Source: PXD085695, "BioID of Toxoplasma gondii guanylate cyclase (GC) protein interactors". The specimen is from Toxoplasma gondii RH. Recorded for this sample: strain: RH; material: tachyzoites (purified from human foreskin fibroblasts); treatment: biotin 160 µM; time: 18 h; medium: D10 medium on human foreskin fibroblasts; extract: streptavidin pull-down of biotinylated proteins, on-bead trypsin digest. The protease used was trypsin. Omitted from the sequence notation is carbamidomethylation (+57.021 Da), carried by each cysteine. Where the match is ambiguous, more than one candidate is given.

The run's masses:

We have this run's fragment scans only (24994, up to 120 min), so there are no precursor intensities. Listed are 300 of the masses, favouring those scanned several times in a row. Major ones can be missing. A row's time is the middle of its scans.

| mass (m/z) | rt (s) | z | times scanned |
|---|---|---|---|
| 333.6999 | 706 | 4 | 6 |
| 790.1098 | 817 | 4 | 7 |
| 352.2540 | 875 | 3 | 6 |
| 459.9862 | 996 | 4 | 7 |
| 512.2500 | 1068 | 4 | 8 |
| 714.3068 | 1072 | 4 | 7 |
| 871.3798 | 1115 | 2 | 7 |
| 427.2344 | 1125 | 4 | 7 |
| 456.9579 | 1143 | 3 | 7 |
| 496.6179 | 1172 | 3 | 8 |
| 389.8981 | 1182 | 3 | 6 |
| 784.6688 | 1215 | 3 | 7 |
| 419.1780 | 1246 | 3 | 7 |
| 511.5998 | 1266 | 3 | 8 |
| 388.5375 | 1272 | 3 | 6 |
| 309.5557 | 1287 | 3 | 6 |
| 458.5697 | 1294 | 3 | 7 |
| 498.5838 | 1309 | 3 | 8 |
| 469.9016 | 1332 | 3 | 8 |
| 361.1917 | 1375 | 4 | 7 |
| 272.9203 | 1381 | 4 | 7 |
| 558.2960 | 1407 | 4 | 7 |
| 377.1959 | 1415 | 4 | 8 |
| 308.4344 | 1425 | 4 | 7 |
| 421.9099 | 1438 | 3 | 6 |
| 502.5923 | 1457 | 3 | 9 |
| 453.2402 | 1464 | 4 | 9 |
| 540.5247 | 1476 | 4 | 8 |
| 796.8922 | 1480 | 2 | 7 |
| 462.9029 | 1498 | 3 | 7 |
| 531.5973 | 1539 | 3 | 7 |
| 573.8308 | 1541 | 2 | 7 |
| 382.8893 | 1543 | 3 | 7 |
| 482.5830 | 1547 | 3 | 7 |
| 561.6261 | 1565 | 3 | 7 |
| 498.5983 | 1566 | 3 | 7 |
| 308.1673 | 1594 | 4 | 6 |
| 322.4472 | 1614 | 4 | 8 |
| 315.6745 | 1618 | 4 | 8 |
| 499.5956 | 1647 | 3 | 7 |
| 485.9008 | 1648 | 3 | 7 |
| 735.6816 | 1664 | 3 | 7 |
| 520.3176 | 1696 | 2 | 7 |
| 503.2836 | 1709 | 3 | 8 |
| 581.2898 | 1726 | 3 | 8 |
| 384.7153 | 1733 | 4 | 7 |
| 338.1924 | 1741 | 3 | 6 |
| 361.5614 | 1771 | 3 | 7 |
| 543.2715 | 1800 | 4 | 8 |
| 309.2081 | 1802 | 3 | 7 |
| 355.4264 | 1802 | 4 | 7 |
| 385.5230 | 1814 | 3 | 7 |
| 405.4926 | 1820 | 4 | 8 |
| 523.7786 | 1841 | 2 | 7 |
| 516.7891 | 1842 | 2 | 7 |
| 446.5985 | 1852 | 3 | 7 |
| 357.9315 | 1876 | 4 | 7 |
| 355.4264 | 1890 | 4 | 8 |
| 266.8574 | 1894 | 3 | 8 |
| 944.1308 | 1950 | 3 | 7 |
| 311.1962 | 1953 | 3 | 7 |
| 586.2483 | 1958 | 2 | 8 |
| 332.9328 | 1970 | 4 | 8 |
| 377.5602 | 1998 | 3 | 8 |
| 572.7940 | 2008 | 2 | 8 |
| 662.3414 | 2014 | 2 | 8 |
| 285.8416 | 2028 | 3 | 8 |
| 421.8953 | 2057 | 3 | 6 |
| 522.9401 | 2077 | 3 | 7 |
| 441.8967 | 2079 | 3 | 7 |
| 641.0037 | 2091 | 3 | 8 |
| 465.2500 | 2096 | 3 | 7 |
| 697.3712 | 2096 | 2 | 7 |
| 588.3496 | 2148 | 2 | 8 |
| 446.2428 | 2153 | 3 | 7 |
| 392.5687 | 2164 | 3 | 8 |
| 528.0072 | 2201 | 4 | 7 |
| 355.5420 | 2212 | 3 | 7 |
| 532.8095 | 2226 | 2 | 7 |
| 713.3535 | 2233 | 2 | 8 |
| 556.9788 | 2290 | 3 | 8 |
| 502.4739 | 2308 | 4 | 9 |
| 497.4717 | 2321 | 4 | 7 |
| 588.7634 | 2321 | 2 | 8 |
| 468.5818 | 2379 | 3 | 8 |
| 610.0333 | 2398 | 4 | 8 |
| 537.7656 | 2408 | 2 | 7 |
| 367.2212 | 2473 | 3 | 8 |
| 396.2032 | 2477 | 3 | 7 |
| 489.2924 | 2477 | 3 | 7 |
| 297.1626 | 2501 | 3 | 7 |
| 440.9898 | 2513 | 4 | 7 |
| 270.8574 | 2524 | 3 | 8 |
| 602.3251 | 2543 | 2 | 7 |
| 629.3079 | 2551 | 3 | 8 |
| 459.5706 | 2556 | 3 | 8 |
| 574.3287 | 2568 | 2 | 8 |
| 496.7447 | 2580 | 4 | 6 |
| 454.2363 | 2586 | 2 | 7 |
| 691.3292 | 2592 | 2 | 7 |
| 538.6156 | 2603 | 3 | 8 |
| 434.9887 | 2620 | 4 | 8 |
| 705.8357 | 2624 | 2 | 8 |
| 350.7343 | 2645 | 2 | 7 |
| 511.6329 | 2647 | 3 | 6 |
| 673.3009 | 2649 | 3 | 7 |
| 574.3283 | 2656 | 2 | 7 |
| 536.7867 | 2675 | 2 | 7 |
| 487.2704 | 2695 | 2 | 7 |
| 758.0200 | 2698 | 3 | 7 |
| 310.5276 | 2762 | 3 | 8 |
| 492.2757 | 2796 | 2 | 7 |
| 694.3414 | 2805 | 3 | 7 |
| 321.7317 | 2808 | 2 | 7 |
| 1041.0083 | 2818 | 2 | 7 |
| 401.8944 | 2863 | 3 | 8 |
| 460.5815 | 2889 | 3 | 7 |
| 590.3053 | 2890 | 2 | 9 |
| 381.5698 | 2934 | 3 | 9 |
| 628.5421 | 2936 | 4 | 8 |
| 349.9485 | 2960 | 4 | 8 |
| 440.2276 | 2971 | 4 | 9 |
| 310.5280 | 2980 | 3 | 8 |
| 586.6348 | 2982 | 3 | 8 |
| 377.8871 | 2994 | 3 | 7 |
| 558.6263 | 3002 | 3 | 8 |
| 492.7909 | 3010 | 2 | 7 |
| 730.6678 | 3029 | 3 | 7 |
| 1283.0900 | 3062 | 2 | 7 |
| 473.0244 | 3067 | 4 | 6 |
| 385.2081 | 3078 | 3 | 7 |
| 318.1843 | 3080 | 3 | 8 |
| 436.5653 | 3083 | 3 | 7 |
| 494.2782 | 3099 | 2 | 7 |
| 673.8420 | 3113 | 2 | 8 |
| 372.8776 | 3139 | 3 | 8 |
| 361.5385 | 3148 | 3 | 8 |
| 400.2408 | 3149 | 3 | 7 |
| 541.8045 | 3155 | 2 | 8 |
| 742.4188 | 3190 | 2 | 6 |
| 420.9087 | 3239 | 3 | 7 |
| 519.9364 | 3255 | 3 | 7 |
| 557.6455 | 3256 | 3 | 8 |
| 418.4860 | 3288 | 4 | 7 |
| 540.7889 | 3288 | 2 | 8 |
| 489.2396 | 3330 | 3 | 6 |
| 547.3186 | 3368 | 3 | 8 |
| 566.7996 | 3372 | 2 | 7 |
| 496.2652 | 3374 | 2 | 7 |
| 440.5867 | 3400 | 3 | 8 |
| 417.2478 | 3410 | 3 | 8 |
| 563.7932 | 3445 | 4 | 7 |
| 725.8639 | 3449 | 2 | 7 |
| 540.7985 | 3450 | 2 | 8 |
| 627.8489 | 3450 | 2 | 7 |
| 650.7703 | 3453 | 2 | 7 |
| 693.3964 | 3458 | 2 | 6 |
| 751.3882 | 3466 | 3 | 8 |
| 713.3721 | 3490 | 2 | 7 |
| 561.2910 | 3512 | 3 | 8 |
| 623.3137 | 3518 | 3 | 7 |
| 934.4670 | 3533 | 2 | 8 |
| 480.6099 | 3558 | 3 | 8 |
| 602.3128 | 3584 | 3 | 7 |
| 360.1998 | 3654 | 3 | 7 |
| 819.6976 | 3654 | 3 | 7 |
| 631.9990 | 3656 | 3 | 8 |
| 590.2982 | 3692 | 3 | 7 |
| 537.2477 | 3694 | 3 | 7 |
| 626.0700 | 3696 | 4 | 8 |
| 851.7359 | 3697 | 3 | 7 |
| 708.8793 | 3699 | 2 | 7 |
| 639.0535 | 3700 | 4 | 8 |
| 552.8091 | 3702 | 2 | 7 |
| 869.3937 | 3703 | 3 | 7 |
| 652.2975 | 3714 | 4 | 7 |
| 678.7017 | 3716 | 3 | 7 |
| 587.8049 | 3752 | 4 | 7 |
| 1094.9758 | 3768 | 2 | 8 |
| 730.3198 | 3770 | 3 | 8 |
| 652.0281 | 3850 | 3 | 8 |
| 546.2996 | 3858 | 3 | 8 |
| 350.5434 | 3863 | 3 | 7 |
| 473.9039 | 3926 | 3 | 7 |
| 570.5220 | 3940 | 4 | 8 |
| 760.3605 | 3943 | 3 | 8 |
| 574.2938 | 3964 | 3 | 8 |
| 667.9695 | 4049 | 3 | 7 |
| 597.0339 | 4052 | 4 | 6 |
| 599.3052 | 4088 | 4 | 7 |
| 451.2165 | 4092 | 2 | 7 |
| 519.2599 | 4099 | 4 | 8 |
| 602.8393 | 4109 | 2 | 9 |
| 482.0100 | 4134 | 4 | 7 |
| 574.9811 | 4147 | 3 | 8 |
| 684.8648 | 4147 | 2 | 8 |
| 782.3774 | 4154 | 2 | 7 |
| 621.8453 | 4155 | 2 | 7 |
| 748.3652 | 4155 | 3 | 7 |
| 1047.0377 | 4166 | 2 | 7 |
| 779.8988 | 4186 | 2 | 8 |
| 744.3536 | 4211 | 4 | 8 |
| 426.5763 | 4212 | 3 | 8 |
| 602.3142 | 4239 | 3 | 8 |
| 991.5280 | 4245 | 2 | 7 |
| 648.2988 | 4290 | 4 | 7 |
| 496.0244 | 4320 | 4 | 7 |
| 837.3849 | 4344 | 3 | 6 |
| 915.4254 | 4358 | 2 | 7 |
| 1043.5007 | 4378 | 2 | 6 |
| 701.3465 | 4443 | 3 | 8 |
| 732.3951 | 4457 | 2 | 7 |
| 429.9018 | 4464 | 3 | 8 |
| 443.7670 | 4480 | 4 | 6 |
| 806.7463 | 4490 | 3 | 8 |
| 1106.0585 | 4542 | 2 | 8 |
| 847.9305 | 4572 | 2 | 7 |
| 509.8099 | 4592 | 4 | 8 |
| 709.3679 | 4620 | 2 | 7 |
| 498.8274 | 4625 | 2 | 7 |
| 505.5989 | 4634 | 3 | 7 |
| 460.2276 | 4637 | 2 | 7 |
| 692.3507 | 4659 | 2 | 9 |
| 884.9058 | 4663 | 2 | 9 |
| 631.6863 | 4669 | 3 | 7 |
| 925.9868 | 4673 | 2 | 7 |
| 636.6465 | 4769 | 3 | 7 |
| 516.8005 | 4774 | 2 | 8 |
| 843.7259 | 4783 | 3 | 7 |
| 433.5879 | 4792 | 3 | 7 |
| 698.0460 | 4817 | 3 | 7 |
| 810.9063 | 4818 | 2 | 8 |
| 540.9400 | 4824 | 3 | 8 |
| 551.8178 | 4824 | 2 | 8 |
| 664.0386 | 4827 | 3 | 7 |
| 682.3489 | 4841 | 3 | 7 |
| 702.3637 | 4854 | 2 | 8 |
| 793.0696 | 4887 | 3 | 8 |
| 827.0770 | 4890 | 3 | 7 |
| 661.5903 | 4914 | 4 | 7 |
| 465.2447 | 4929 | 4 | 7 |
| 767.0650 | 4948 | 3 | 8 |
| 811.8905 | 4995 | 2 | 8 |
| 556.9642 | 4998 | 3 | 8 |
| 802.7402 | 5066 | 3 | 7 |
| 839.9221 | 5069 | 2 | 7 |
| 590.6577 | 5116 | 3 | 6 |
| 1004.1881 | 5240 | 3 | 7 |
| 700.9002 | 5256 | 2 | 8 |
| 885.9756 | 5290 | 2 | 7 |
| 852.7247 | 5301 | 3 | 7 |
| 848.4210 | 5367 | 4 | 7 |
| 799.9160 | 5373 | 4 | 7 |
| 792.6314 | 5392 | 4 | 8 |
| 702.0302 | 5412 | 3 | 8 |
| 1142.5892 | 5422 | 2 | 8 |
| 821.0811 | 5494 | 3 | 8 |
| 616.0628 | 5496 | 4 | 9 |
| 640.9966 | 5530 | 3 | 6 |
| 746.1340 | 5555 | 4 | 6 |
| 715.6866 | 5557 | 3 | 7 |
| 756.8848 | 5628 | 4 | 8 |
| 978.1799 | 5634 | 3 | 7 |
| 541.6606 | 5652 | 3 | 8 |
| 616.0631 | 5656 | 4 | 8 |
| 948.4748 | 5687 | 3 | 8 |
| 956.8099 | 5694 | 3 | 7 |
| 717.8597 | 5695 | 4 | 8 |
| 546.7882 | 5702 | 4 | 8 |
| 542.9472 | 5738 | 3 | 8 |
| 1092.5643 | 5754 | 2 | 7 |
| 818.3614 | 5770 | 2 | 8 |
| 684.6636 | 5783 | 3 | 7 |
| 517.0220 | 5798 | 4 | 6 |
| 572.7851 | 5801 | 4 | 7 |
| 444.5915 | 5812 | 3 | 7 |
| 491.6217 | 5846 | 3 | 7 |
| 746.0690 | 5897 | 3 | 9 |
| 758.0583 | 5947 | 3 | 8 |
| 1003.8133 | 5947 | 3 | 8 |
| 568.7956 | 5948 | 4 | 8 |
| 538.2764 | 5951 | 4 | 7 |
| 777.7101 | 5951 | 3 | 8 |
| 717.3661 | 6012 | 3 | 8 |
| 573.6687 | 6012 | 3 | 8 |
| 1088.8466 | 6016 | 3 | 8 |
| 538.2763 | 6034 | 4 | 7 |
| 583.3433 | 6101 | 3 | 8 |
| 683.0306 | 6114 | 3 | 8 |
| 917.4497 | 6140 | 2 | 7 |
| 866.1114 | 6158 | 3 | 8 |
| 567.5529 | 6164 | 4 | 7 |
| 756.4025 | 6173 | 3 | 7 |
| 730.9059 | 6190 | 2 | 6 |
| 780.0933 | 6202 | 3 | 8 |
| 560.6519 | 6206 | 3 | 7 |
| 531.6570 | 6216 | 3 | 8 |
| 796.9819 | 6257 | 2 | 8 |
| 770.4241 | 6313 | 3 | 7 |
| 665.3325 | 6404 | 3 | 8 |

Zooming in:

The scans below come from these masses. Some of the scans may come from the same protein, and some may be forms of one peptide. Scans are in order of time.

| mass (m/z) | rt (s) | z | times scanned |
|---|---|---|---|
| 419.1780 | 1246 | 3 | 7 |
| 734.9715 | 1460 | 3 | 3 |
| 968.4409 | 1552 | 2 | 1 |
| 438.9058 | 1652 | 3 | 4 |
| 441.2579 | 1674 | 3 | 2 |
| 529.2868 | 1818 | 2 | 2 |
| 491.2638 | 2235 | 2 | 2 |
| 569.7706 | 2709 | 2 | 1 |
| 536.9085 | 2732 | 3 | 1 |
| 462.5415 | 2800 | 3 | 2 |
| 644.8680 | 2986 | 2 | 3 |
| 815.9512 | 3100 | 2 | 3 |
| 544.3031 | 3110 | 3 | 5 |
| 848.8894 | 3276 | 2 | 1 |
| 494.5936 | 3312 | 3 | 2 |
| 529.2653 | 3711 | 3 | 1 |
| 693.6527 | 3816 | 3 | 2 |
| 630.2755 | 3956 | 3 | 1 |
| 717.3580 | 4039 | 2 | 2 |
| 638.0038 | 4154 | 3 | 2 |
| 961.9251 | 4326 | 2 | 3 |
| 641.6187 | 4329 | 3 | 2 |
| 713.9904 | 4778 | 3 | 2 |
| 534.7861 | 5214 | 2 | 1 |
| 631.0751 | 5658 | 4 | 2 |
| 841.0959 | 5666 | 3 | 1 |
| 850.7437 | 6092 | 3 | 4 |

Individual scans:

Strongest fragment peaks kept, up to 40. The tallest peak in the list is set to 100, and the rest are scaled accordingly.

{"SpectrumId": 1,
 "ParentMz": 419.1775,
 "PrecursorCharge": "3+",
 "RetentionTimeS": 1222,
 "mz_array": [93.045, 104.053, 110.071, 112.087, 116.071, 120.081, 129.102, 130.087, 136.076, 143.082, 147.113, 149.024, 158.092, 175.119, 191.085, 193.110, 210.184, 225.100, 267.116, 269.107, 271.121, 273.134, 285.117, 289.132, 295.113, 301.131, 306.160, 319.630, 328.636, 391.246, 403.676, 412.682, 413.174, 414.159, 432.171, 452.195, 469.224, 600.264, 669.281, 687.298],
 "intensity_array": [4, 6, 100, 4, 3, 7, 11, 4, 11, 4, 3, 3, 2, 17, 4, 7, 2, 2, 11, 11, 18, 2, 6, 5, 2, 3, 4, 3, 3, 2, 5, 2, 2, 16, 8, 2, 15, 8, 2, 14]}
Interpretation: HMYHSMYMR (confidence 99%)
Peak identities: 104.053 [immonium M], 110.071 [immonium H], 112.087 [immonium R-NH3], 136.076 [immonium Y], 158.092 [y1-NH3], 175.119 [y1], 225.100 [internal HS], 267.116 [internal MY-CO], 269.107 [b2], 273.134 [internal YH-CO], 285.117 [b4^2], 289.132 [y2-NH3], 295.113 [internal MY], 301.131 [internal YH], 306.160 [y2], 319.630 [b5-H2O^2], 328.636 [b5^2], 403.676 [y6-H2O^2], 412.682 [y6^2], 413.174 [parent-H2O^3], 414.159 [b3-H2O], 432.171 [b3], 452.195 [y3-NH3], 469.224 [y3], 600.264 [y4], 669.281 [y5-H2O], 687.298 [y5]

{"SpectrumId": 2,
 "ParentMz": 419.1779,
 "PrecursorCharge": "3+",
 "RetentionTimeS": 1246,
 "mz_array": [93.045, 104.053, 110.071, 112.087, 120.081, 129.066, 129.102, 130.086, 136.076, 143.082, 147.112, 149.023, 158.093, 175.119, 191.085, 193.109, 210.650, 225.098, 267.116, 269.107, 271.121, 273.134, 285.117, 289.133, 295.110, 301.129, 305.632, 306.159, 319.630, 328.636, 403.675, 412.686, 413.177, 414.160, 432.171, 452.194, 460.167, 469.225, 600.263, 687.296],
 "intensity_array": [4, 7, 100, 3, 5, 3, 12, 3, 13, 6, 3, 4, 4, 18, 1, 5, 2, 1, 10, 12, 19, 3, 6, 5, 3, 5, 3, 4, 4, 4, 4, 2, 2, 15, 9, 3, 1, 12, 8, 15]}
Same precursor as scan 1 and at about the same time. Shared peaks include that scan's b4^2, b5^2, y1, y2, y3, y4, y5 and y6^2.
Interpretation: HMYHSMYMR (confidence 99%)
Peak identities: 104.053 [immonium M], 110.071 [immonium H], 112.087 [immonium R-NH3], 136.076 [immonium Y], 158.093 [y1-NH3], 175.119 [y1], 225.098 [internal HS], 267.116 [internal MY-CO], 269.107 [b2], 273.134 [internal YH-CO], 285.117 [b4^2], 289.133 [y2-NH3], 295.110 [internal MY], 301.129 [internal YH], 306.159 [y2], 319.630 [b5-H2O^2], 328.636 [b5^2], 403.675 [y6-H2O^2], 412.686 [y6^2], 413.177 [parent-H2O^3], 414.160 [b3-H2O], 432.171 [b3], 452.194 [y3-NH3], 469.225 [y3], 600.263 [y4], 687.296 [y5]

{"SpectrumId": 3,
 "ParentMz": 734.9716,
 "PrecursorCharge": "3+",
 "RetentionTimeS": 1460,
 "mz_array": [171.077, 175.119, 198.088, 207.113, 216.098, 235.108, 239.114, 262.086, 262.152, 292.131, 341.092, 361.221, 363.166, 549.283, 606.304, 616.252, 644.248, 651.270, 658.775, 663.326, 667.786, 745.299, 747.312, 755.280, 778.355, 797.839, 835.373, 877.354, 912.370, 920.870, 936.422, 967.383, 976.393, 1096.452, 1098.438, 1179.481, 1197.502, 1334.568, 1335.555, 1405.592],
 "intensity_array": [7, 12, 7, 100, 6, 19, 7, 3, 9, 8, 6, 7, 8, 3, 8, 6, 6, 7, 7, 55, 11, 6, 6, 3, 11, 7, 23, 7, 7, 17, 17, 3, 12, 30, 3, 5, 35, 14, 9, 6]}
Interpretation: AYQSCTSAHTCTGDGGGMVSR (confidence 99%)
Peak identities: 175.119 [y1], 198.088 [internal QS-H2O], 207.113 [a2], 216.098 [internal QS], 235.108 [b2], 239.114 [internal HT], 262.086 [internal CT], 262.152 [y2], 292.131 [internal YQ], 361.221 [y3], 363.166 [b3], 549.283 [y5], 606.304 [y6], 658.775 [y13-H2O^2], 663.326 [y7], 667.786 [y13^2], 778.355 [y8], 835.373 [y9], 877.354 [y17^2], 912.370 [y18-NH3^2], 920.870 [y18^2], 936.422 [y10], 976.393 [y19-NH3^2], 1096.452 [y11], 1179.481 [y12-H2O], 1197.502 [y12], 1334.568 [y13], 1405.592 [y14]

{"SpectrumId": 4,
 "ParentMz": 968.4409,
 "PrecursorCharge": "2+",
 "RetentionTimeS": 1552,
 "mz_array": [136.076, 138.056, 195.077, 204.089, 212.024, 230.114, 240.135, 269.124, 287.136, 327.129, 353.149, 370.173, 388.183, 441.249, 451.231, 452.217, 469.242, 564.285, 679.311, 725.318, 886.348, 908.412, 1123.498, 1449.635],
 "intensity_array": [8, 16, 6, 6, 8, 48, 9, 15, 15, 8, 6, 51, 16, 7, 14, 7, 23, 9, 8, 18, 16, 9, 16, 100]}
Interpretation: TQGTVPGGDSQTQDTCGVK (confidence 90%)
Peak identities: 230.114 [b2], 269.124 [b3-H2O], 287.136 [b3], 327.129 [internal PGGD], 370.173 [b4-H2O], 388.183 [b4], 469.242 [b5-H2O], 564.285 [y5], 679.311 [y6], 725.318 [y14^2], 908.412 [y8], 1123.498 [y10], 1449.635 [y14]

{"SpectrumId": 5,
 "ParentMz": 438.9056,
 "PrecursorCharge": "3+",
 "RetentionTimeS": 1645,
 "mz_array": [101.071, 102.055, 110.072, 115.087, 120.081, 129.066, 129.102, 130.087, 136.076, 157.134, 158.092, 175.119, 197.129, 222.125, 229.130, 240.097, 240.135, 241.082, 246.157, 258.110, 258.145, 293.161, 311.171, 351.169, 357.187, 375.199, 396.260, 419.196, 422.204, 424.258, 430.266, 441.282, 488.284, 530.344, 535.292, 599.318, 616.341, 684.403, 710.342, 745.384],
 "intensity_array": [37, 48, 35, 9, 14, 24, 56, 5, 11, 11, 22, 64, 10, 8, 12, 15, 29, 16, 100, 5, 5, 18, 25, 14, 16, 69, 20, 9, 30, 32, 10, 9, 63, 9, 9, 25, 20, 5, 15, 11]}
Interpretation: EKALQEQLEAR (confidence 99%)
Peak identities: 101.071 [immonium Q], 102.055 [a1], 158.092 [y1-NH3], 175.119 [y1], 229.130 [y2-NH3], 240.097 [internal QE-H2O], 240.135 [b2-H2O], 246.157 [y2], 258.110 [internal QE], 258.145 [b2], 311.171 [b3-H2O], 357.187 [y3-H2O], 375.199 [y3], 424.258 [b4-H2O], 441.282 [internal KALQ], 488.284 [y4], 599.318 [y5-NH3], 616.341 [y5], 745.384 [y6]

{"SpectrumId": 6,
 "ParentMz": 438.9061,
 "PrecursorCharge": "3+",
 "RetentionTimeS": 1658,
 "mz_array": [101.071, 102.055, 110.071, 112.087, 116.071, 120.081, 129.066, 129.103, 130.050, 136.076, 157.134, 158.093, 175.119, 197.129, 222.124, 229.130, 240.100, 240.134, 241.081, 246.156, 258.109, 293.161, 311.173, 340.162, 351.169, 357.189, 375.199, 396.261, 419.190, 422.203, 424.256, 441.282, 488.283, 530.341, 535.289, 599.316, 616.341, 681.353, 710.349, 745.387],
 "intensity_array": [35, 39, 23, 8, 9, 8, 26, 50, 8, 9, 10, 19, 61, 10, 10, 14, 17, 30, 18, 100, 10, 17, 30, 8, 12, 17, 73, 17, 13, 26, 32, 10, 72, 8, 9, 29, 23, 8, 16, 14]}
Same precursor as scan 5 and at about the same time. Shared peaks include that scan's y1, y2, y3, y4, y5 and y6.
Interpretation: EKALQEQLEAR (confidence 99%)
Peak identities: 101.071 [immonium Q], 102.055 [a1], 112.087 [immonium R-NH3], 158.093 [y1-NH3], 175.119 [y1], 229.130 [y2-NH3], 240.100 [internal QE-H2O], 240.134 [b2-H2O], 246.156 [y2], 258.109 [internal QE], 311.173 [b3-H2O], 357.189 [y3-H2O], 375.199 [y3], 424.256 [b4-H2O], 441.282 [internal KALQ], 488.283 [y4], 599.316 [y5-NH3], 616.341 [y5], 681.353 [b6-H2O], 745.387 [y6]

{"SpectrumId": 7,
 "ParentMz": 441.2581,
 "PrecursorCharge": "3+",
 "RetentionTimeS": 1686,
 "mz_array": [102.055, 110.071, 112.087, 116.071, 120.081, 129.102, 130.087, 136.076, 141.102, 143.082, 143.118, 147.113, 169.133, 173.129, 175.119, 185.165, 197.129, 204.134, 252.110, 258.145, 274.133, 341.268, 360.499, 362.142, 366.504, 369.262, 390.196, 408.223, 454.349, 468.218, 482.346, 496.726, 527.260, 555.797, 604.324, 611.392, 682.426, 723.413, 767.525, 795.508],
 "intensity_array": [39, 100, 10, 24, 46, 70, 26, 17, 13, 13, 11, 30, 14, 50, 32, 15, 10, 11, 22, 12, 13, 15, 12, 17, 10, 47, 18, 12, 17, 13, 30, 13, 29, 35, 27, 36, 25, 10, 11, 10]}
Interpretation: RVLIEAIHNEK (confidence 99%)
Peak identities: 102.055 [immonium E], 110.071 [immonium H], 112.087 [immonium R-NH3], 120.081 [b2-NH3^2], 129.102 [y1-H2O], 130.087 [y1-NH3], 147.113 [y1], 252.110 [internal HN], 258.145 [y2-H2O], 341.268 [a3], 369.262 [b3], 390.196 [y3], 454.349 [a4], 482.346 [b4], 527.260 [y4], 611.392 [b5], 682.426 [b6], 795.508 [b7]

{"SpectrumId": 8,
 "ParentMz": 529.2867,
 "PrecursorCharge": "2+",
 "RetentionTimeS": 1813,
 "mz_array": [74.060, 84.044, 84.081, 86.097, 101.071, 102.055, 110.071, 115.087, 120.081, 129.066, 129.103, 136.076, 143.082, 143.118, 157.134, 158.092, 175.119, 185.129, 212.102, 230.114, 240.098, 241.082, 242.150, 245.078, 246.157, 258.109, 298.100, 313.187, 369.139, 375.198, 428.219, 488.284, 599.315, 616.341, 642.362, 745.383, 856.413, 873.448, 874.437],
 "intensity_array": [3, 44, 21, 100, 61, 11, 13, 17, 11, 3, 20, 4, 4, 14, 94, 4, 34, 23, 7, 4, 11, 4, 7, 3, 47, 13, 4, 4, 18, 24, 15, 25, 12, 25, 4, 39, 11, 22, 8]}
Compared with scan 5, this peptide measures about 257.14 Da lighter. Recurring here: that scan's y1, y2, y3, y4, y5 and y6.
Interpretation: ALQEQLEAR (confidence 99%)
Peak identities: 84.044 [immonium E-H2O], 86.097 [immonium L/I], 101.071 [immonium Q], 102.055 [immonium E], 157.134 [a2], 158.092 [y1-NH3], 175.119 [y1], 185.129 [b2], 230.114 [internal QE-CO], 240.098 [internal QE-H2O], 242.150 [internal LQ], 246.157 [y2], 258.109 [internal QE], 313.187 [b3], 375.198 [y3], 428.219 [y7-H2O^2], 488.284 [y4], 599.315 [y5-NH3], 616.341 [y5], 745.383 [y6], 856.413 [y7-NH3], 873.448 [y7]

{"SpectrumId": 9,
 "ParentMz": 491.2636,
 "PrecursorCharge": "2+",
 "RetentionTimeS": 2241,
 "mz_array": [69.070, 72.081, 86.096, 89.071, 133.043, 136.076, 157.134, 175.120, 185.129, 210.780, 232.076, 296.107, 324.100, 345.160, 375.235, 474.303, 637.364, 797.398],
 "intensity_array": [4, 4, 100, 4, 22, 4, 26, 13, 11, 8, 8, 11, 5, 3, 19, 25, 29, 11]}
Interpretation: IACYVTVR (confidence 99%)
Peak identities: 72.081 [immonium V], 86.096 [immonium L/I], 133.043 [immonium C(cam)], 136.076 [immonium Y], 157.134 [a2], 175.120 [y1], 185.129 [b2], 232.076 [internal AC], 296.107 [internal CY-CO], 324.100 [internal CY], 345.160 [b3], 375.235 [y3], 474.303 [y4], 637.364 [y5], 797.398 [y6]

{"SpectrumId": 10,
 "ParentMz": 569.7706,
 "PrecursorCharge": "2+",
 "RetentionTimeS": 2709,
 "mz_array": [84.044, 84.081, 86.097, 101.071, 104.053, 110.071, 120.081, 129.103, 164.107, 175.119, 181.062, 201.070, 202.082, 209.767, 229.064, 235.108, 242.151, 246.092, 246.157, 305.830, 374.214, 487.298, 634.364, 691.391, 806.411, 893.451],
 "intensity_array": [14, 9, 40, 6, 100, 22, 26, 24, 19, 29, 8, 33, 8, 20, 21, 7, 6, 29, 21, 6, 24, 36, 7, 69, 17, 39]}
Interpretation: MNSDGFLQAR (confidence 99%)
Peak identities: 84.044 [immonium Q-NH3], 86.097 [immonium L/I], 101.071 [immonium Q], 104.053 [immonium M], 120.081 [immonium F], 175.119 [y1], 202.082 [internal NS], 229.064 [b2-NH3], 242.151 [internal LQ], 246.092 [b2], 246.157 [y2], 374.214 [y3], 487.298 [y4], 634.364 [y5], 691.391 [y6], 806.411 [y7], 893.451 [y8]

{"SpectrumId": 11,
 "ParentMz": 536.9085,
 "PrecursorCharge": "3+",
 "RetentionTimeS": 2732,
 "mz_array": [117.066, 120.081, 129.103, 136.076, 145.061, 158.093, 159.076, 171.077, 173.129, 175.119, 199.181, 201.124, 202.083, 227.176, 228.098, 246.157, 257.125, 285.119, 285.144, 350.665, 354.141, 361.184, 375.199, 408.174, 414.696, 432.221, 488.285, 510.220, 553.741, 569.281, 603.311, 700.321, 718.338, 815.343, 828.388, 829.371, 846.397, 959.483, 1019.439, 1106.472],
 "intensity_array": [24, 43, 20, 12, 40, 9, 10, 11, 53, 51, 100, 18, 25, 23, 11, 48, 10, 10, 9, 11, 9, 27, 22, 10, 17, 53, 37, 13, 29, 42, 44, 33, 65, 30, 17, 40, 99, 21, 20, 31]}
Interpretation: SGGTSLSGFDMHAGER (confidence 99%)
Peak identities: 117.066 [a2], 120.081 [immonium F], 145.061 [b2], 158.093 [y1-NH3], 159.076 [internal GT], 173.129 [internal SL-CO], 175.119 [y1], 201.124 [internal SL], 202.083 [b3], 285.119 [b4-H2O], 285.144 [y5^2], 350.665 [y6^2], 361.184 [y3], 408.174 [y7^2], 432.221 [y4], 510.220 [y9^2], 553.741 [y10^2], 569.281 [y5], 700.321 [y6], 815.343 [y7], 1019.439 [y9], 1106.472 [y10]
Further peaks fit a co-eluting peptide: LLQDDLEAR (2+, m/z 536.79): 227.176 [b2], 246.157 [y2], 375.199 [y3], 488.285 [y4], 603.311 [y5], 718.338 [y6], 846.397 [y7], 959.483 [y8]

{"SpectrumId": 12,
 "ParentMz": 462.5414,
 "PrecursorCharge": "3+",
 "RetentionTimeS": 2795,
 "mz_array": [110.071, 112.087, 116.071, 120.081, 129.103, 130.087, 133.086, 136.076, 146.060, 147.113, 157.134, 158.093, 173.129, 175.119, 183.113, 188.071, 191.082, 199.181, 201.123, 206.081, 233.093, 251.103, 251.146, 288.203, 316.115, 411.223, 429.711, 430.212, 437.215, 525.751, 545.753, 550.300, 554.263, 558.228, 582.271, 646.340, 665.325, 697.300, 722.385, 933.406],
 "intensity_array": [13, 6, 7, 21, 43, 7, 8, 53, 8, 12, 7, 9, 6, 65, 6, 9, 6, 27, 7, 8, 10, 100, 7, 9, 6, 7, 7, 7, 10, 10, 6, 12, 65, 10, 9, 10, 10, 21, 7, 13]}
Interpretation: DYGGGDRDIFDR (confidence 99%)
Peak identities: 112.087 [immonium R-NH3], 120.081 [immonium F], 136.076 [immonium Y], 158.093 [y1-NH3], 175.119 [y1], 251.103 [a2], 437.215 [y3], 525.751 [y9^2], 545.753 [y10-NH3^2], 550.300 [y4], 554.263 [y10^2], 665.325 [y5]

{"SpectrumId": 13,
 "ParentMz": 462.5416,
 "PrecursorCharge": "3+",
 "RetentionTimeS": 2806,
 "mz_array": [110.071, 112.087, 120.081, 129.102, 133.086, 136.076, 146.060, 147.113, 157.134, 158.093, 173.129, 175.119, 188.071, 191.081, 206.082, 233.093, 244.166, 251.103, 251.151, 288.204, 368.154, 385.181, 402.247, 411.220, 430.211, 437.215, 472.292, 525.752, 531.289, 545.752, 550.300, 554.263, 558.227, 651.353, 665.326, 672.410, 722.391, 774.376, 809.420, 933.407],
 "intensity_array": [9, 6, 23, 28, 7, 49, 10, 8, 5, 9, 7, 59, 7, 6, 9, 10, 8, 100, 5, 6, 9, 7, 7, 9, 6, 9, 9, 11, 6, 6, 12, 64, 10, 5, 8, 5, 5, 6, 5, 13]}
Same precursor as scan 12 and at about the same time. Shared peaks include scan 12's y1, y3, y4, y5, y9^2 and y10^2.
Interpretation: DYGGGDRDIFDR (confidence 99%)
Peak identities: 112.087 [immonium R-NH3], 120.081 [immonium F], 136.076 [immonium Y], 158.093 [y1-NH3], 175.119 [y1], 251.103 [a2], 411.220 [y6^2], 437.215 [y3], 525.752 [y9^2], 545.752 [y10-NH3^2], 550.300 [y4], 554.263 [y10^2], 665.326 [y5]

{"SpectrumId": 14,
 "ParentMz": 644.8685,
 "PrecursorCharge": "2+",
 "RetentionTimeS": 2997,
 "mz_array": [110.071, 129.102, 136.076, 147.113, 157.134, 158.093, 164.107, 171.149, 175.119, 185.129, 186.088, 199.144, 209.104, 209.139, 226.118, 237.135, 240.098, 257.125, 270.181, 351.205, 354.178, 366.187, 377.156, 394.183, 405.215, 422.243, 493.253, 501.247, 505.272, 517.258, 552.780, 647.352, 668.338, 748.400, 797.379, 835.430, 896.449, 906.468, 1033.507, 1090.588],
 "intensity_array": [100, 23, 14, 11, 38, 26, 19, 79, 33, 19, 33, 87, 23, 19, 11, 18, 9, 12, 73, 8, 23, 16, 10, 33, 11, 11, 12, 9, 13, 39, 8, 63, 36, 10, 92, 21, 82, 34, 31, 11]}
Interpretation: VVAIASTPQQFK (confidence 99%)
Peak identities: 129.102 [y1-H2O], 147.113 [y1], 171.149 [a2], 199.144 [b2], 270.181 [b3], 354.178 [internal PQQ], 366.187 [y6-NH3^2], 405.215 [y3-NH3], 422.243 [y3], 501.247 [internal PQQF], 647.352 [y5], 748.400 [y6], 835.430 [y7], 906.468 [y8], 1090.588 [y10]

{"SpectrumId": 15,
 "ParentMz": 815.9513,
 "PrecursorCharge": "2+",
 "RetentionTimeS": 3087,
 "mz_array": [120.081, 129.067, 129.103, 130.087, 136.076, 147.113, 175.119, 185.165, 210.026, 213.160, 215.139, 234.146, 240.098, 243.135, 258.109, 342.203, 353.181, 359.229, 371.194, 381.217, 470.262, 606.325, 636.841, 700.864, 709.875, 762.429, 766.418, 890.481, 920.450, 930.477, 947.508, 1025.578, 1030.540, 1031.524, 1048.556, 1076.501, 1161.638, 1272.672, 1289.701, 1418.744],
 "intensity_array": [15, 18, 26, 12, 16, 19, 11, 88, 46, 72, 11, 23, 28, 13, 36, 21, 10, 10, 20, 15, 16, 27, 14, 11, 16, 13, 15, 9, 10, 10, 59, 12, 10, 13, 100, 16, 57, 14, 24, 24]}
Interpretation: VLEQLTGQRPQFSK (confidence 99%)
Peak identities: 120.081 [immonium F], 129.103 [y1-H2O], 130.087 [y1-NH3], 147.113 [y1], 185.165 [a2], 213.160 [b2], 215.139 [internal LT], 234.146 [y2], 240.098 [internal EQ-H2O], 243.135 [internal LE], 258.109 [internal EQ], 342.203 [b3], 353.181 [internal LEQ-H2O], 371.194 [internal LEQ], 381.217 [y3], 470.262 [b4], 606.325 [y5], 636.841 [y11-NH3^2], 700.864 [y12-H2O^2], 709.875 [y12^2], 762.429 [y6], 766.418 [y13^2], 890.481 [y7], 930.477 [y8-NH3], 947.508 [y8], 1025.578 [b9], 1030.540 [y9-H2O], 1031.524 [y9-NH3], 1048.556 [y9], 1161.638 [y10], 1272.672 [y11-NH3], 1289.701 [y11], 1418.744 [y12]

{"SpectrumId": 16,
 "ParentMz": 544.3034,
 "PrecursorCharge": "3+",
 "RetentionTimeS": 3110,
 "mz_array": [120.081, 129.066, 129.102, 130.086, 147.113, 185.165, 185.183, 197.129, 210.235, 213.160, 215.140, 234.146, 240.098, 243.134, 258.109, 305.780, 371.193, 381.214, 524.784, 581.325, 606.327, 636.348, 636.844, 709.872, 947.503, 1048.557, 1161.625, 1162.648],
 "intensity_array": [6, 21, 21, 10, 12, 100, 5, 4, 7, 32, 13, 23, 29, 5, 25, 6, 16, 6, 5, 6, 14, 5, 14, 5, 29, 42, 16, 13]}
The same neutral mass as scan 15, at another charge and at about the same time. Recurring here: scan 15's y1, y2, y3, y5, y8, y9, y10 and y12^2.
Interpretation: VLEQLTGQRPQFSK (confidence 99%)
Peak identities: 120.081 [immonium F], 129.102 [y1-H2O], 130.086 [y1-NH3], 147.113 [y1], 185.165 [a2], 197.129 [internal LT-H2O], 213.160 [b2], 215.140 [internal LT], 234.146 [y2], 240.098 [internal EQ-H2O], 243.134 [internal LE], 258.109 [internal EQ], 371.193 [internal LEQ], 381.214 [y3], 524.784 [y9^2], 581.325 [y10^2], 606.327 [y5], 636.348 [y11-H2O^2], 636.844 [y11-NH3^2], 709.872 [y12^2], 947.503 [y8], 1048.557 [y9], 1161.625 [y10]

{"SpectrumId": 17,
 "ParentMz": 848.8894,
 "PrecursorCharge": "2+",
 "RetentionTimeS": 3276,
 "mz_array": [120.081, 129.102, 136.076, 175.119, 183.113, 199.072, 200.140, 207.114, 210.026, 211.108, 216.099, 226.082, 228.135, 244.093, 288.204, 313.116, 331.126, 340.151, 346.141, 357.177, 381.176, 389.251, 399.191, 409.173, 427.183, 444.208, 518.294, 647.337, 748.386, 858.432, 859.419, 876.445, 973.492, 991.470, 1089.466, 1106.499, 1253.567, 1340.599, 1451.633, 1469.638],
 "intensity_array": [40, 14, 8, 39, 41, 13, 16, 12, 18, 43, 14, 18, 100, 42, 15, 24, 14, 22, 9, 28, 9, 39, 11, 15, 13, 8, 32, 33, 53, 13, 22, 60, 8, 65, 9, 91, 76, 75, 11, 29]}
Interpretation: LNESFDDQTEETLR (confidence 99%)
Peak identities: 120.081 [immonium F], 175.119 [y1], 200.140 [a2], 211.108 [b2-NH3], 216.099 [internal NE-CO], 226.082 [internal NE-H2O], 228.135 [b2], 244.093 [internal NE], 288.204 [y2], 313.116 [internal NES-H2O], 331.126 [internal NES], 340.151 [b3-NH3], 357.177 [b3], 389.251 [y3], 427.183 [b4-NH3], 444.208 [b4], 518.294 [y4], 647.337 [y5], 748.386 [y6], 858.432 [y7-H2O], 859.419 [y7-NH3], 876.445 [y7], 991.470 [y8], 1089.466 [y9-NH3], 1106.499 [y9], 1253.567 [y10], 1340.599 [y11], 1451.633 [y12-H2O], 1469.638 [y12]

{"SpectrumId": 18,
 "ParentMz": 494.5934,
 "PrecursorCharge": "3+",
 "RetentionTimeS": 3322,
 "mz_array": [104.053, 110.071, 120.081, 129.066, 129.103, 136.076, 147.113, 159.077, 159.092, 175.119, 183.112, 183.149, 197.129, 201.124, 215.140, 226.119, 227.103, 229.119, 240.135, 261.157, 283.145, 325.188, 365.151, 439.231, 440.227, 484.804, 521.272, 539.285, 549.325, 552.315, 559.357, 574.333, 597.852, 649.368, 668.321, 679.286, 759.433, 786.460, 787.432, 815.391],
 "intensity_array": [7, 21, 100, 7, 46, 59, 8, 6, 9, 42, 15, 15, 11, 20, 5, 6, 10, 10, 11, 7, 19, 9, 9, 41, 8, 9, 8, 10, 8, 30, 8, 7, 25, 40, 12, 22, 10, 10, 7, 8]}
Interpretation: EVEKAEFPLTYR (confidence 90%)
Peak identities: 120.081 [immonium F], 136.076 [immonium Y], 175.119 [y1], 197.129 [internal LT-H2O], 201.124 [a2], 215.140 [internal LT], 229.119 [b2], 325.188 [y5^2], 439.231 [y3], 539.285 [b5-H2O], 552.315 [y4], 649.368 [y5], 668.321 [b6-H2O], 815.391 [b7-H2O]

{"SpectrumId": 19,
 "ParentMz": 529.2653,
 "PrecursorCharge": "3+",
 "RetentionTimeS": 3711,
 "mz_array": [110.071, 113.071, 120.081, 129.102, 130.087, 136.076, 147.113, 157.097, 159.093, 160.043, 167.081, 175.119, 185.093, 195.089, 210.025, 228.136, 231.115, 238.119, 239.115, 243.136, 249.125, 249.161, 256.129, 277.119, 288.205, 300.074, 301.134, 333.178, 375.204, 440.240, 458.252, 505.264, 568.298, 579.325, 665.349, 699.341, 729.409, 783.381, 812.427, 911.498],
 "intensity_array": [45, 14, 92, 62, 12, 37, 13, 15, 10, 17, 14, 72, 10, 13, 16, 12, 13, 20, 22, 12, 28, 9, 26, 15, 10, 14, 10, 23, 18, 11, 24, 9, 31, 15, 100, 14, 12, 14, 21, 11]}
Interpretation: EFLEPSAFPGAGAHR (confidence 90%)
Peak identities: 110.071 [immonium H], 120.081 [immonium F], 157.097 [internal PS-CO], 167.081 [internal PS-H2O], 175.119 [y1], 185.093 [internal PS], 238.119 [internal PSA-H2O], 243.136 [internal LE], 249.125 [a2], 256.129 [internal PSA], 277.119 [b2], 333.178 [y7^2], 440.240 [y4], 568.298 [y6], 665.349 [y7], 812.427 [y8]

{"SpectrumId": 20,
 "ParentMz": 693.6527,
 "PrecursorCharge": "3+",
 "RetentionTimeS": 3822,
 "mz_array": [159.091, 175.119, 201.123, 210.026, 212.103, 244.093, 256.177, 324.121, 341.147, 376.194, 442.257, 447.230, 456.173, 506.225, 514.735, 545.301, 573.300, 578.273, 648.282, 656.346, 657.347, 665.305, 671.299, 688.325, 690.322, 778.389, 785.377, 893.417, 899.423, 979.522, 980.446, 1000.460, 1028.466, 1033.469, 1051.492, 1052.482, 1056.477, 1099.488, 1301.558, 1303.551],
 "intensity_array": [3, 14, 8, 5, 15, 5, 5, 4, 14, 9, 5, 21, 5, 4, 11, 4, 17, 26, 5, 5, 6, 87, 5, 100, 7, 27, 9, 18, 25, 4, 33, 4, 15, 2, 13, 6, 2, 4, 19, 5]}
Interpretation: RVWMDPNEASDISMANSR (confidence 99%)
Peak identities: 159.091 [immonium W], 175.119 [y1], 201.123 [internal IS], 212.103 [internal PN], 244.093 [internal NE], 256.177 [b2], 341.147 [internal PNE], 376.194 [y3], 442.257 [b3], 447.230 [y4], 456.173 [internal DPNE], 506.225 [b8-NH3^2], 514.735 [b8^2], 545.301 [a4], 573.300 [b4], 578.273 [y5], 648.282 [y6-NH3], 665.305 [y6], 671.299 [b5-NH3], 688.325 [b5], 778.389 [y7], 785.377 [b6], 893.417 [y8], 899.423 [b7], 980.446 [y9], 1028.466 [b8], 1033.469 [y10-H2O], 1051.492 [y10], 1301.558 [b11]

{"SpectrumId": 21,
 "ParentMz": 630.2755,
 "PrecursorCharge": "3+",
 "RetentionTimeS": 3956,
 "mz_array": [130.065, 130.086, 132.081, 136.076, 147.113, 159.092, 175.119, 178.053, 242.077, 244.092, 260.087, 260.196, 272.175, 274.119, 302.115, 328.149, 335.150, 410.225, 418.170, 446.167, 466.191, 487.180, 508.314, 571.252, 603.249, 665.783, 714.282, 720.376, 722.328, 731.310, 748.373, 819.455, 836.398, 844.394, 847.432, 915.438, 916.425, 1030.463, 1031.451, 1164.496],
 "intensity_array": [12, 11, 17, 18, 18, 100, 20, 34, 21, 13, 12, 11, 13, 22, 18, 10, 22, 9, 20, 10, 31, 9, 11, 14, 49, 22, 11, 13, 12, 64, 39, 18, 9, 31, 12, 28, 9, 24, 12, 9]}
Interpretation: GSDWLGDQDAIQHMCR (confidence 99%)
Peak identities: 159.092 [immonium W], 175.119 [y1], 242.077 [b3-H2O], 244.092 [internal DQ], 260.087 [b3], 274.119 [internal DW-CO], 302.115 [internal DW], 335.150 [y2], 418.170 [a4], 446.167 [b4], 466.191 [y3], 571.252 [y9-NH3^2], 603.249 [y4], 665.783 [y11^2], 714.282 [y5-NH3], 722.328 [y12^2], 844.394 [y6], 915.438 [y7], 1030.463 [y8]

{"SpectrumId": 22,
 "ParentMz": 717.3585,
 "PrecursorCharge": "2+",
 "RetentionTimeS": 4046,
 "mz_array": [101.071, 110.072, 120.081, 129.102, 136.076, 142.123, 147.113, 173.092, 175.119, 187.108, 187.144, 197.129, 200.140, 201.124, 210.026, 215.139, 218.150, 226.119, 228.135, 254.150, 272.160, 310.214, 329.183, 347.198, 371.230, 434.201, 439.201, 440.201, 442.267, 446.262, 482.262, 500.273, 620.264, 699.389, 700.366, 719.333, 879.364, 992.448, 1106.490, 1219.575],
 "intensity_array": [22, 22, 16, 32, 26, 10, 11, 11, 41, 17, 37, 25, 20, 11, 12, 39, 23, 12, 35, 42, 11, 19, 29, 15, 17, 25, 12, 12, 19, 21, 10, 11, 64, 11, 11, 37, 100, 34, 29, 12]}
Interpretation: LTLNICVGESGDR (confidence 99%)
Peak identities: 175.119 [y1], 187.144 [a2], 197.129 [b2-H2O], 200.140 [internal LN-CO], 215.139 [b2], 228.135 [internal LN], 310.214 [b3-H2O], 329.183 [internal TLN], 434.201 [y4], 442.267 [b4], 620.264 [y6], 719.333 [y7], 879.364 [y8], 992.448 [y9], 1106.490 [y10], 1219.575 [y11]

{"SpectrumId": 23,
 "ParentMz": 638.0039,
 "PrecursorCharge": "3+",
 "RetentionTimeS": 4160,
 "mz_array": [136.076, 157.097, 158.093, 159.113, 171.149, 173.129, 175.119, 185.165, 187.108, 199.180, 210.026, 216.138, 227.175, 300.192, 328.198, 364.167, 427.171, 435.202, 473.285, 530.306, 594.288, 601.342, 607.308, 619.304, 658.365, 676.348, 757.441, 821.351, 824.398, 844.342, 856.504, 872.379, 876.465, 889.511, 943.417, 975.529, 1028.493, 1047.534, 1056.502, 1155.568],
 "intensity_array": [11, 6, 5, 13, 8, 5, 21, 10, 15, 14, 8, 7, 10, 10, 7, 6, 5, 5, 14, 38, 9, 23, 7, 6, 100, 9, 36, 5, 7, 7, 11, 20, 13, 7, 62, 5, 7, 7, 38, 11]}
Interpretation: VIDHEYDAIVVGAGGAGLR (confidence 99%)
Peak identities: 136.076 [immonium Y], 157.097 [internal VG], 158.093 [y1-NH3], 175.119 [y1], 185.165 [a2], 300.192 [a3], 328.198 [y3-NH3], 473.285 [y5], 530.306 [y6], 594.288 [b5], 601.342 [y7], 658.365 [y8], 757.441 [y9], 856.504 [y10], 872.379 [b7], 943.417 [b8], 1056.502 [b9], 1155.568 [b10]

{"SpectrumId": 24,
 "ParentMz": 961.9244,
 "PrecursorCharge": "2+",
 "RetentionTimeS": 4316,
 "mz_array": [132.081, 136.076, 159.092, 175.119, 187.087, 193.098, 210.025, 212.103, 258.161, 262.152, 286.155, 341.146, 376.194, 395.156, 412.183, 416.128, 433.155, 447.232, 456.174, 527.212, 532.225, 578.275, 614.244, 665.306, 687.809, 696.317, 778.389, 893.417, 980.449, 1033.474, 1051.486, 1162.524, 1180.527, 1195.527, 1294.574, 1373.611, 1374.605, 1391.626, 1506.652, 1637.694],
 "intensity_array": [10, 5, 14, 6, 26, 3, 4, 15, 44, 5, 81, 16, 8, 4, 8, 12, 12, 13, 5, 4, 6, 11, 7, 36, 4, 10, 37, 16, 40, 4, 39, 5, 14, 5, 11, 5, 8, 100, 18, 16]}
Against scan 20, the neutral mass is about 156.10 Da lighter. Shared peaks include scan 20's y3, y4, y5, y6, y7, y8, y9 and y10. Moved by the same mass: that scan's b3 to 286.155 (b2 here), b5 to 532.225 (b4 here).
Interpretation: VWMDPNEASDISMANSR (confidence 99%)
Peak identities: 159.092 [immonium W], 175.119 [y1], 212.103 [internal PN], 258.161 [a2], 262.152 [y2], 286.155 [b2], 341.146 [internal PNE], 376.194 [y3], 412.183 [internal PNEA], 433.155 [internal WMD], 447.232 [y4], 456.174 [internal DPNE], 532.225 [b4], 578.275 [y5], 614.244 [internal PNEASD], 665.306 [y6], 687.809 [y13-NH3^2], 696.317 [y13^2], 778.389 [y7], 893.417 [y8], 980.449 [y9], 1033.474 [y10-H2O], 1051.486 [y10], 1162.524 [y11-H2O], 1180.527 [y11], 1294.574 [y12], 1373.611 [y13-H2O], 1374.605 [y13-NH3], 1391.626 [y13], 1506.652 [y14], 1637.694 [y15]

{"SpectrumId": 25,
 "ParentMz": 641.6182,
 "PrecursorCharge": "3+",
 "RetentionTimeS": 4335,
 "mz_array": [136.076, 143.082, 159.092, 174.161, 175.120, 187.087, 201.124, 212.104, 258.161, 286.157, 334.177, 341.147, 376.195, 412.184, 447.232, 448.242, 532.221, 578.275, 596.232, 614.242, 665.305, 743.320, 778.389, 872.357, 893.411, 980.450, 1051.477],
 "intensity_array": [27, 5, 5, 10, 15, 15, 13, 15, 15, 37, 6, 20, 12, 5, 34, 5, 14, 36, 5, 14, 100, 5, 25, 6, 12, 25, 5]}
Same neutral mass as scan 24, at another charge and at about the same time. The peaks in common include that scan's y3, y4, y5, y6, y7, y8, y9 and y10.
Interpretation: VWMDPNEASDISMANSR (confidence 99%)
Peak identities: 159.092 [immonium W], 175.120 [y1], 201.124 [internal IS], 212.104 [internal PN], 258.161 [a2], 286.157 [b2], 341.147 [internal PNE], 376.195 [y3], 412.184 [internal PNEA], 447.232 [y4], 532.221 [b4], 578.275 [y5], 614.242 [internal PNEASD], 665.305 [y6], 743.320 [b6], 778.389 [y7], 872.357 [b7], 893.411 [y8], 980.450 [y9], 1051.477 [y10]

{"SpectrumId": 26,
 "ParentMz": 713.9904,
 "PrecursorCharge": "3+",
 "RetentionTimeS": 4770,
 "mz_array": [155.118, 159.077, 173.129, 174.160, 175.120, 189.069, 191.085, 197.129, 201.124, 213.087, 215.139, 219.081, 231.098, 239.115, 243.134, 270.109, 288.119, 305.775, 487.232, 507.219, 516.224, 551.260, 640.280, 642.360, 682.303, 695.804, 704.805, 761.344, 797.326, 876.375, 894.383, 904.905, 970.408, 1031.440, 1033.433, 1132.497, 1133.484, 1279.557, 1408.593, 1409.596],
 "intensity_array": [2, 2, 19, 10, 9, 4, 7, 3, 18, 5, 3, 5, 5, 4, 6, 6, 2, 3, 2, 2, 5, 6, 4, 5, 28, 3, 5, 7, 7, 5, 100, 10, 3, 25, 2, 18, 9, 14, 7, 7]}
Interpretation: LSMGTELEFTHPDMSSAMR (confidence 99%)
Peak identities: 159.077 [internal GT], 173.129 [a2], 175.120 [y1], 189.069 [internal MG], 191.085 [internal SM-CO], 201.124 [b2], 213.087 [internal PD], 215.139 [internal EL-CO], 219.081 [internal SM], 231.098 [internal TE], 239.115 [internal TH], 243.134 [internal EL], 270.109 [internal GTE-H2O], 288.119 [internal GTE], 507.219 [y9-H2O^2], 516.224 [y9^2], 551.260 [y5], 640.280 [y11^2], 682.303 [y6], 695.804 [y12-H2O^2], 704.805 [y12^2], 761.344 [y13^2], 797.326 [y7], 894.383 [y8], 904.905 [y16^2], 1031.440 [y9], 1132.497 [y10], 1279.557 [y11], 1408.593 [y12], 1409.596 [y12 isotope]

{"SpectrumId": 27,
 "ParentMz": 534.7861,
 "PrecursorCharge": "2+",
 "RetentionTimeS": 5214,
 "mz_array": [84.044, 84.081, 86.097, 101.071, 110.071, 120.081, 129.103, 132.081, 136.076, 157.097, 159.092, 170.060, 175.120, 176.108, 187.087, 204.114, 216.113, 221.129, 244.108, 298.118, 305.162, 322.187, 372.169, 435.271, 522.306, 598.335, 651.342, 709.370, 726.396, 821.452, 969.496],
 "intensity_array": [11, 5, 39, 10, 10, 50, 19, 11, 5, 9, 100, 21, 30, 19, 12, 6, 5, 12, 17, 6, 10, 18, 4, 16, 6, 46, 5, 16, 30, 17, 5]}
Interpretation: VGWQYLFR (confidence 99%)
Peak identities: 84.044 [immonium Q-NH3], 86.097 [immonium L/I], 101.071 [immonium Q], 120.081 [immonium F], 129.103 [a2], 136.076 [immonium Y], 157.097 [b2], 159.092 [immonium W], 175.120 [y1], 216.113 [internal GW-CO], 244.108 [internal GW], 305.162 [y2-NH3], 322.187 [y2], 372.169 [internal GWQ], 435.271 [y3], 598.335 [y4], 709.370 [y5-NH3], 726.396 [y5], 969.496 [y7]

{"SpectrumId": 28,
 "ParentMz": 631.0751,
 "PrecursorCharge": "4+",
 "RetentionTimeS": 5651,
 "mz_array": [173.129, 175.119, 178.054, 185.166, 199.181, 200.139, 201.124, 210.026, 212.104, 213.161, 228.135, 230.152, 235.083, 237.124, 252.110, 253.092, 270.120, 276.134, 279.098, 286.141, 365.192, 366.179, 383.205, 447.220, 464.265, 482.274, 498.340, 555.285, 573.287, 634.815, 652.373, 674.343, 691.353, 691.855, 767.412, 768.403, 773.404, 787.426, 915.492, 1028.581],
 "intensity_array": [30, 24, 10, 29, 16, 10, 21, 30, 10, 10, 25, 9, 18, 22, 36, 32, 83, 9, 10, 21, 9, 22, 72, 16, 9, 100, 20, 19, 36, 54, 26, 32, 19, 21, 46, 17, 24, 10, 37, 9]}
Interpretation: VTKEDSIKWFQQTYDGIVLNH (confidence 90%)
Peak identities: 173.129 [a2], 185.166 [internal IV-CO], 200.139 [internal LN-CO], 201.124 [b2], 213.161 [internal IV], 228.135 [internal LN], 230.152 [internal TK], 252.110 [y2-H2O], 253.092 [y2-NH3], 270.120 [y2], 276.134 [internal FQ], 279.098 [internal YD], 286.141 [internal DGI], 365.192 [y3-H2O], 366.179 [y3-NH3], 383.205 [y3], 464.265 [y4-H2O], 482.274 [y4], 555.285 [b5-H2O], 573.287 [b5], 652.373 [y6], 767.412 [y7], 773.404 [b7]

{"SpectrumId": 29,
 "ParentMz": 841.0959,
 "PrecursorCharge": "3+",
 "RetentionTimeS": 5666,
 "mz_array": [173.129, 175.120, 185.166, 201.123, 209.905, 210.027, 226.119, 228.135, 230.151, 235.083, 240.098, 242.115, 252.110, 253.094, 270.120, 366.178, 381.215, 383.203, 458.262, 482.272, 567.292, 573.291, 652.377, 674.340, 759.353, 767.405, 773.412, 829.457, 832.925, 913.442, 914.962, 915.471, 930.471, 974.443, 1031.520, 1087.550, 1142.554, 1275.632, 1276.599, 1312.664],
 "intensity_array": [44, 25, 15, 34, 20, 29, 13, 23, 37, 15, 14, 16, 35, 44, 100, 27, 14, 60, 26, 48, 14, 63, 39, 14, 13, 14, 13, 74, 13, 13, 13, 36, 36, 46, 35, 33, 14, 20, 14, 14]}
Same neutral mass as scan 28, at another charge and at about the same time. Shared peaks include scan 28's b2, b5, b7, y2, y3, y4, y6 and y7.
Interpretation: VTKEDSIKWFQQTYDGIVLNH (confidence 99%)
Peak identities: 173.129 [a2], 201.123 [b2], 228.135 [internal LN], 230.151 [internal TK], 252.110 [y2-H2O], 253.094 [y2-NH3], 270.120 [y2], 366.178 [y3-NH3], 383.203 [y3], 458.262 [b4], 482.272 [y4], 573.291 [b5], 652.377 [y6], 767.405 [y7], 773.412 [b7], 913.442 [y8-NH3], 930.471 [y8], 1031.520 [y9], 1142.554 [y10-NH3]

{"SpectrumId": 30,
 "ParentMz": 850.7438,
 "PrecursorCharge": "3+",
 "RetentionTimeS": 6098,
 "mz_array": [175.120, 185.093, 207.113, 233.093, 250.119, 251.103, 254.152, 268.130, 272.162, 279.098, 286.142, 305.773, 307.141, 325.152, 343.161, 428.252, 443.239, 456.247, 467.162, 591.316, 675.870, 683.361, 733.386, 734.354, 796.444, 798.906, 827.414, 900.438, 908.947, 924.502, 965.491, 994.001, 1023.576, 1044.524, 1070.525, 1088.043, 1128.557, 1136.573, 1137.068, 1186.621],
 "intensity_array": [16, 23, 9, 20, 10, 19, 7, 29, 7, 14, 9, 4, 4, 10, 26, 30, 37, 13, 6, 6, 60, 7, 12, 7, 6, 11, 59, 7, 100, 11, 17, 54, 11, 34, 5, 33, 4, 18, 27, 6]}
Interpretation: YDPSTGIYGMDFYVQLTRPGNR (confidence 99%)
Peak identities: 175.120 [y1], 185.093 [internal PS], 251.103 [a2], 254.152 [internal TGI-H2O], 268.130 [internal PST-H2O], 272.162 [internal TGI], 279.098 [b2], 286.142 [internal PST], 343.161 [internal PSTG], 443.239 [y4], 456.247 [internal PSTGI], 467.162 [internal YGMD], 675.870 [y11^2], 683.361 [y6-NH3], 733.386 [y12^2], 796.444 [y7-NH3], 798.906 [y13^2], 827.414 [y14^2], 900.438 [y15-NH3^2], 908.947 [y15^2], 924.502 [y8-NH3], 965.491 [y16^2], 994.001 [y17^2], 1023.576 [y9-NH3], 1044.524 [y18^2], 1088.043 [y19^2], 1136.573 [y20^2], 1137.068 [y20^2 isotope]

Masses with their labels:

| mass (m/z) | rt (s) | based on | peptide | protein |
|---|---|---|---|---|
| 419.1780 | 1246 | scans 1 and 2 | HMYHSMYMR | 60s ribosomal protein L19, putative (B9PTQ0) |
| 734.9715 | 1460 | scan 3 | AYQSCTSAHTCTGDGGGMVSR | Succinate dehydrogenase [ubiquinone] flavoprotein subunit, mitochondrial (B9PZU5) |
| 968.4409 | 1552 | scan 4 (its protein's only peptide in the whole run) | TQGTVPGGDSQTQDTCGVK | Putative transmembrane protein (B6KF69) (rests on one peptide) |
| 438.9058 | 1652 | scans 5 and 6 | EKALQEQLEAR | 60s ribosomal protein L19, putative (B9PTQ0) |
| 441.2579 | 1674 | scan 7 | RVLIEAIHNEK | 60s ribosomal protein L19, putative (B9PTQ0) |
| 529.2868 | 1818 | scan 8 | ALQEQLEAR | 60s ribosomal protein L19, putative (B9PTQ0) |
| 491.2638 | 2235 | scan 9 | IACYVTVR | Ribosomal protein L11, putative (B9PJK2) |
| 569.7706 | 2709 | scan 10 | MNSDGFLQAR | Eukaryotic porin domain-containing protein (B6KRZ3) |
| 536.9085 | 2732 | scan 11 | SGGTSLSGFDMHAGER | Uncharacterized protein (B9PKF2) |
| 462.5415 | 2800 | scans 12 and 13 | DYGGGDRDIFDR | Uncharacterized protein (B9PKF2) |
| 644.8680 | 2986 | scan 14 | VVAIASTPQQFK | 40S ribosomal protein S18, putative (B9PMB3) |
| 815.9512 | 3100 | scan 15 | VLEQLTGQRPQFSK | Ribosomal protein L11, putative (B9PJK2) |
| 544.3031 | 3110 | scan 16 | VLEQLTGQRPQFSK | Ribosomal protein L11, putative (B9PJK2) |
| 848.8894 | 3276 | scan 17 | LNESFDDQTEETLR | Microtubule-binding protein, putative (B6KHK8) |
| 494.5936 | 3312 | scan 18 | EVEKAEFPLTYR | Succinate dehydrogenase [ubiquinone] flavoprotein subunit, mitochondrial (B9PZU5) |
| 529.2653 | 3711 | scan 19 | EFLEPSAFPGAGAHR | Microtubule-binding protein, putative (B6KHK8) |
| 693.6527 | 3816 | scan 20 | RVWMDPNEASDISMANSR | 60s ribosomal protein L19, putative (B9PTQ0) |
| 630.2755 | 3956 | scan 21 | GSDWLGDQDAIQHMCR | Succinate dehydrogenase [ubiquinone] flavoprotein subunit, mitochondrial (B9PZU5) |
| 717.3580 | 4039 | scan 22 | LTLNICVGESGDR | Ribosomal protein L11, putative (B9PJK2) |
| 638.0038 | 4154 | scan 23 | VIDHEYDAIVVGAGGAGLR | Succinate dehydrogenase [ubiquinone] flavoprotein subunit, mitochondrial (B9PZU5) |
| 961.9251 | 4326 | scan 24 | VWMDPNEASDISMANSR | 60s ribosomal protein L19, putative (B9PTQ0) |
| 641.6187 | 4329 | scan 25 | VWMDPNEASDISMANSR | 60s ribosomal protein L19, putative (B9PTQ0) |
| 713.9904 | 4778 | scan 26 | LSMGTELEFTHPDMSSAMR | Eukaryotic porin domain-containing protein (B6KRZ3) |
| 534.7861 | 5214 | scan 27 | VGWQYLFR | Eukaryotic porin domain-containing protein (B6KRZ3) |
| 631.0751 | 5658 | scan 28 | VTKEDSIKWFQQTYDGIVLNH | Ribosomal protein L11, putative (B9PJK2) |
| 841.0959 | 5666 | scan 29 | VTKEDSIKWFQQTYDGIVLNH | Ribosomal protein L11, putative (B9PJK2) |
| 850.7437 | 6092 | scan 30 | YDPSTGIYGMDFYVQLTRPGNR | Ribosomal protein L11, putative (B9PJK2) |

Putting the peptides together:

- Scans 1, 2, 5, 6, 7, 8, 20, 24 and 25: 6 peptides of 60s ribosomal protein L19, putative (BN1205_083290, B9PTQ0). These scans cover residues 20-37, 117-125, 135-145 and 151-161 of its 187 residues.
- Scans 3, 18, 21 and 23: 4 peptides of Succinate dehydrogenase [ubiquinone] flavoprotein subunit, mitochondrial (BN1205_030210, B9PZU5). These scans cover residues 69-87, 141-156, 278-298 and 637-648 of its 669 residues.
- Scans 9, 15, 16, 22, 28, 29 and 30: 5 peptides of Ribosomal protein L11, putative (BN1205_093880, B9PJK2). These scans cover residues 18-30, 37-50, 66-73, 117-138 and 155-175 of its 175 residues.
- Scans 10, 26 and 27: 3 peptides of Eukaryotic porin domain-containing protein (BN1205_071460, B6KRZ3). These scans cover residues 241-250 and 382-408 of its 466 residues.
- Scans 11, 12 and 13: 2 peptides of Uncharacterized protein (BN1205_073090, B9PKF2). These scans cover residues 101-112 and 135-150 of its 254 residues.
- Scans 17 and 19: 2 peptides of Microtubule-binding protein, putative (BN1205_001850, B6KHK8). These scans cover residues 187-200 and 353-367 of its 838 residues.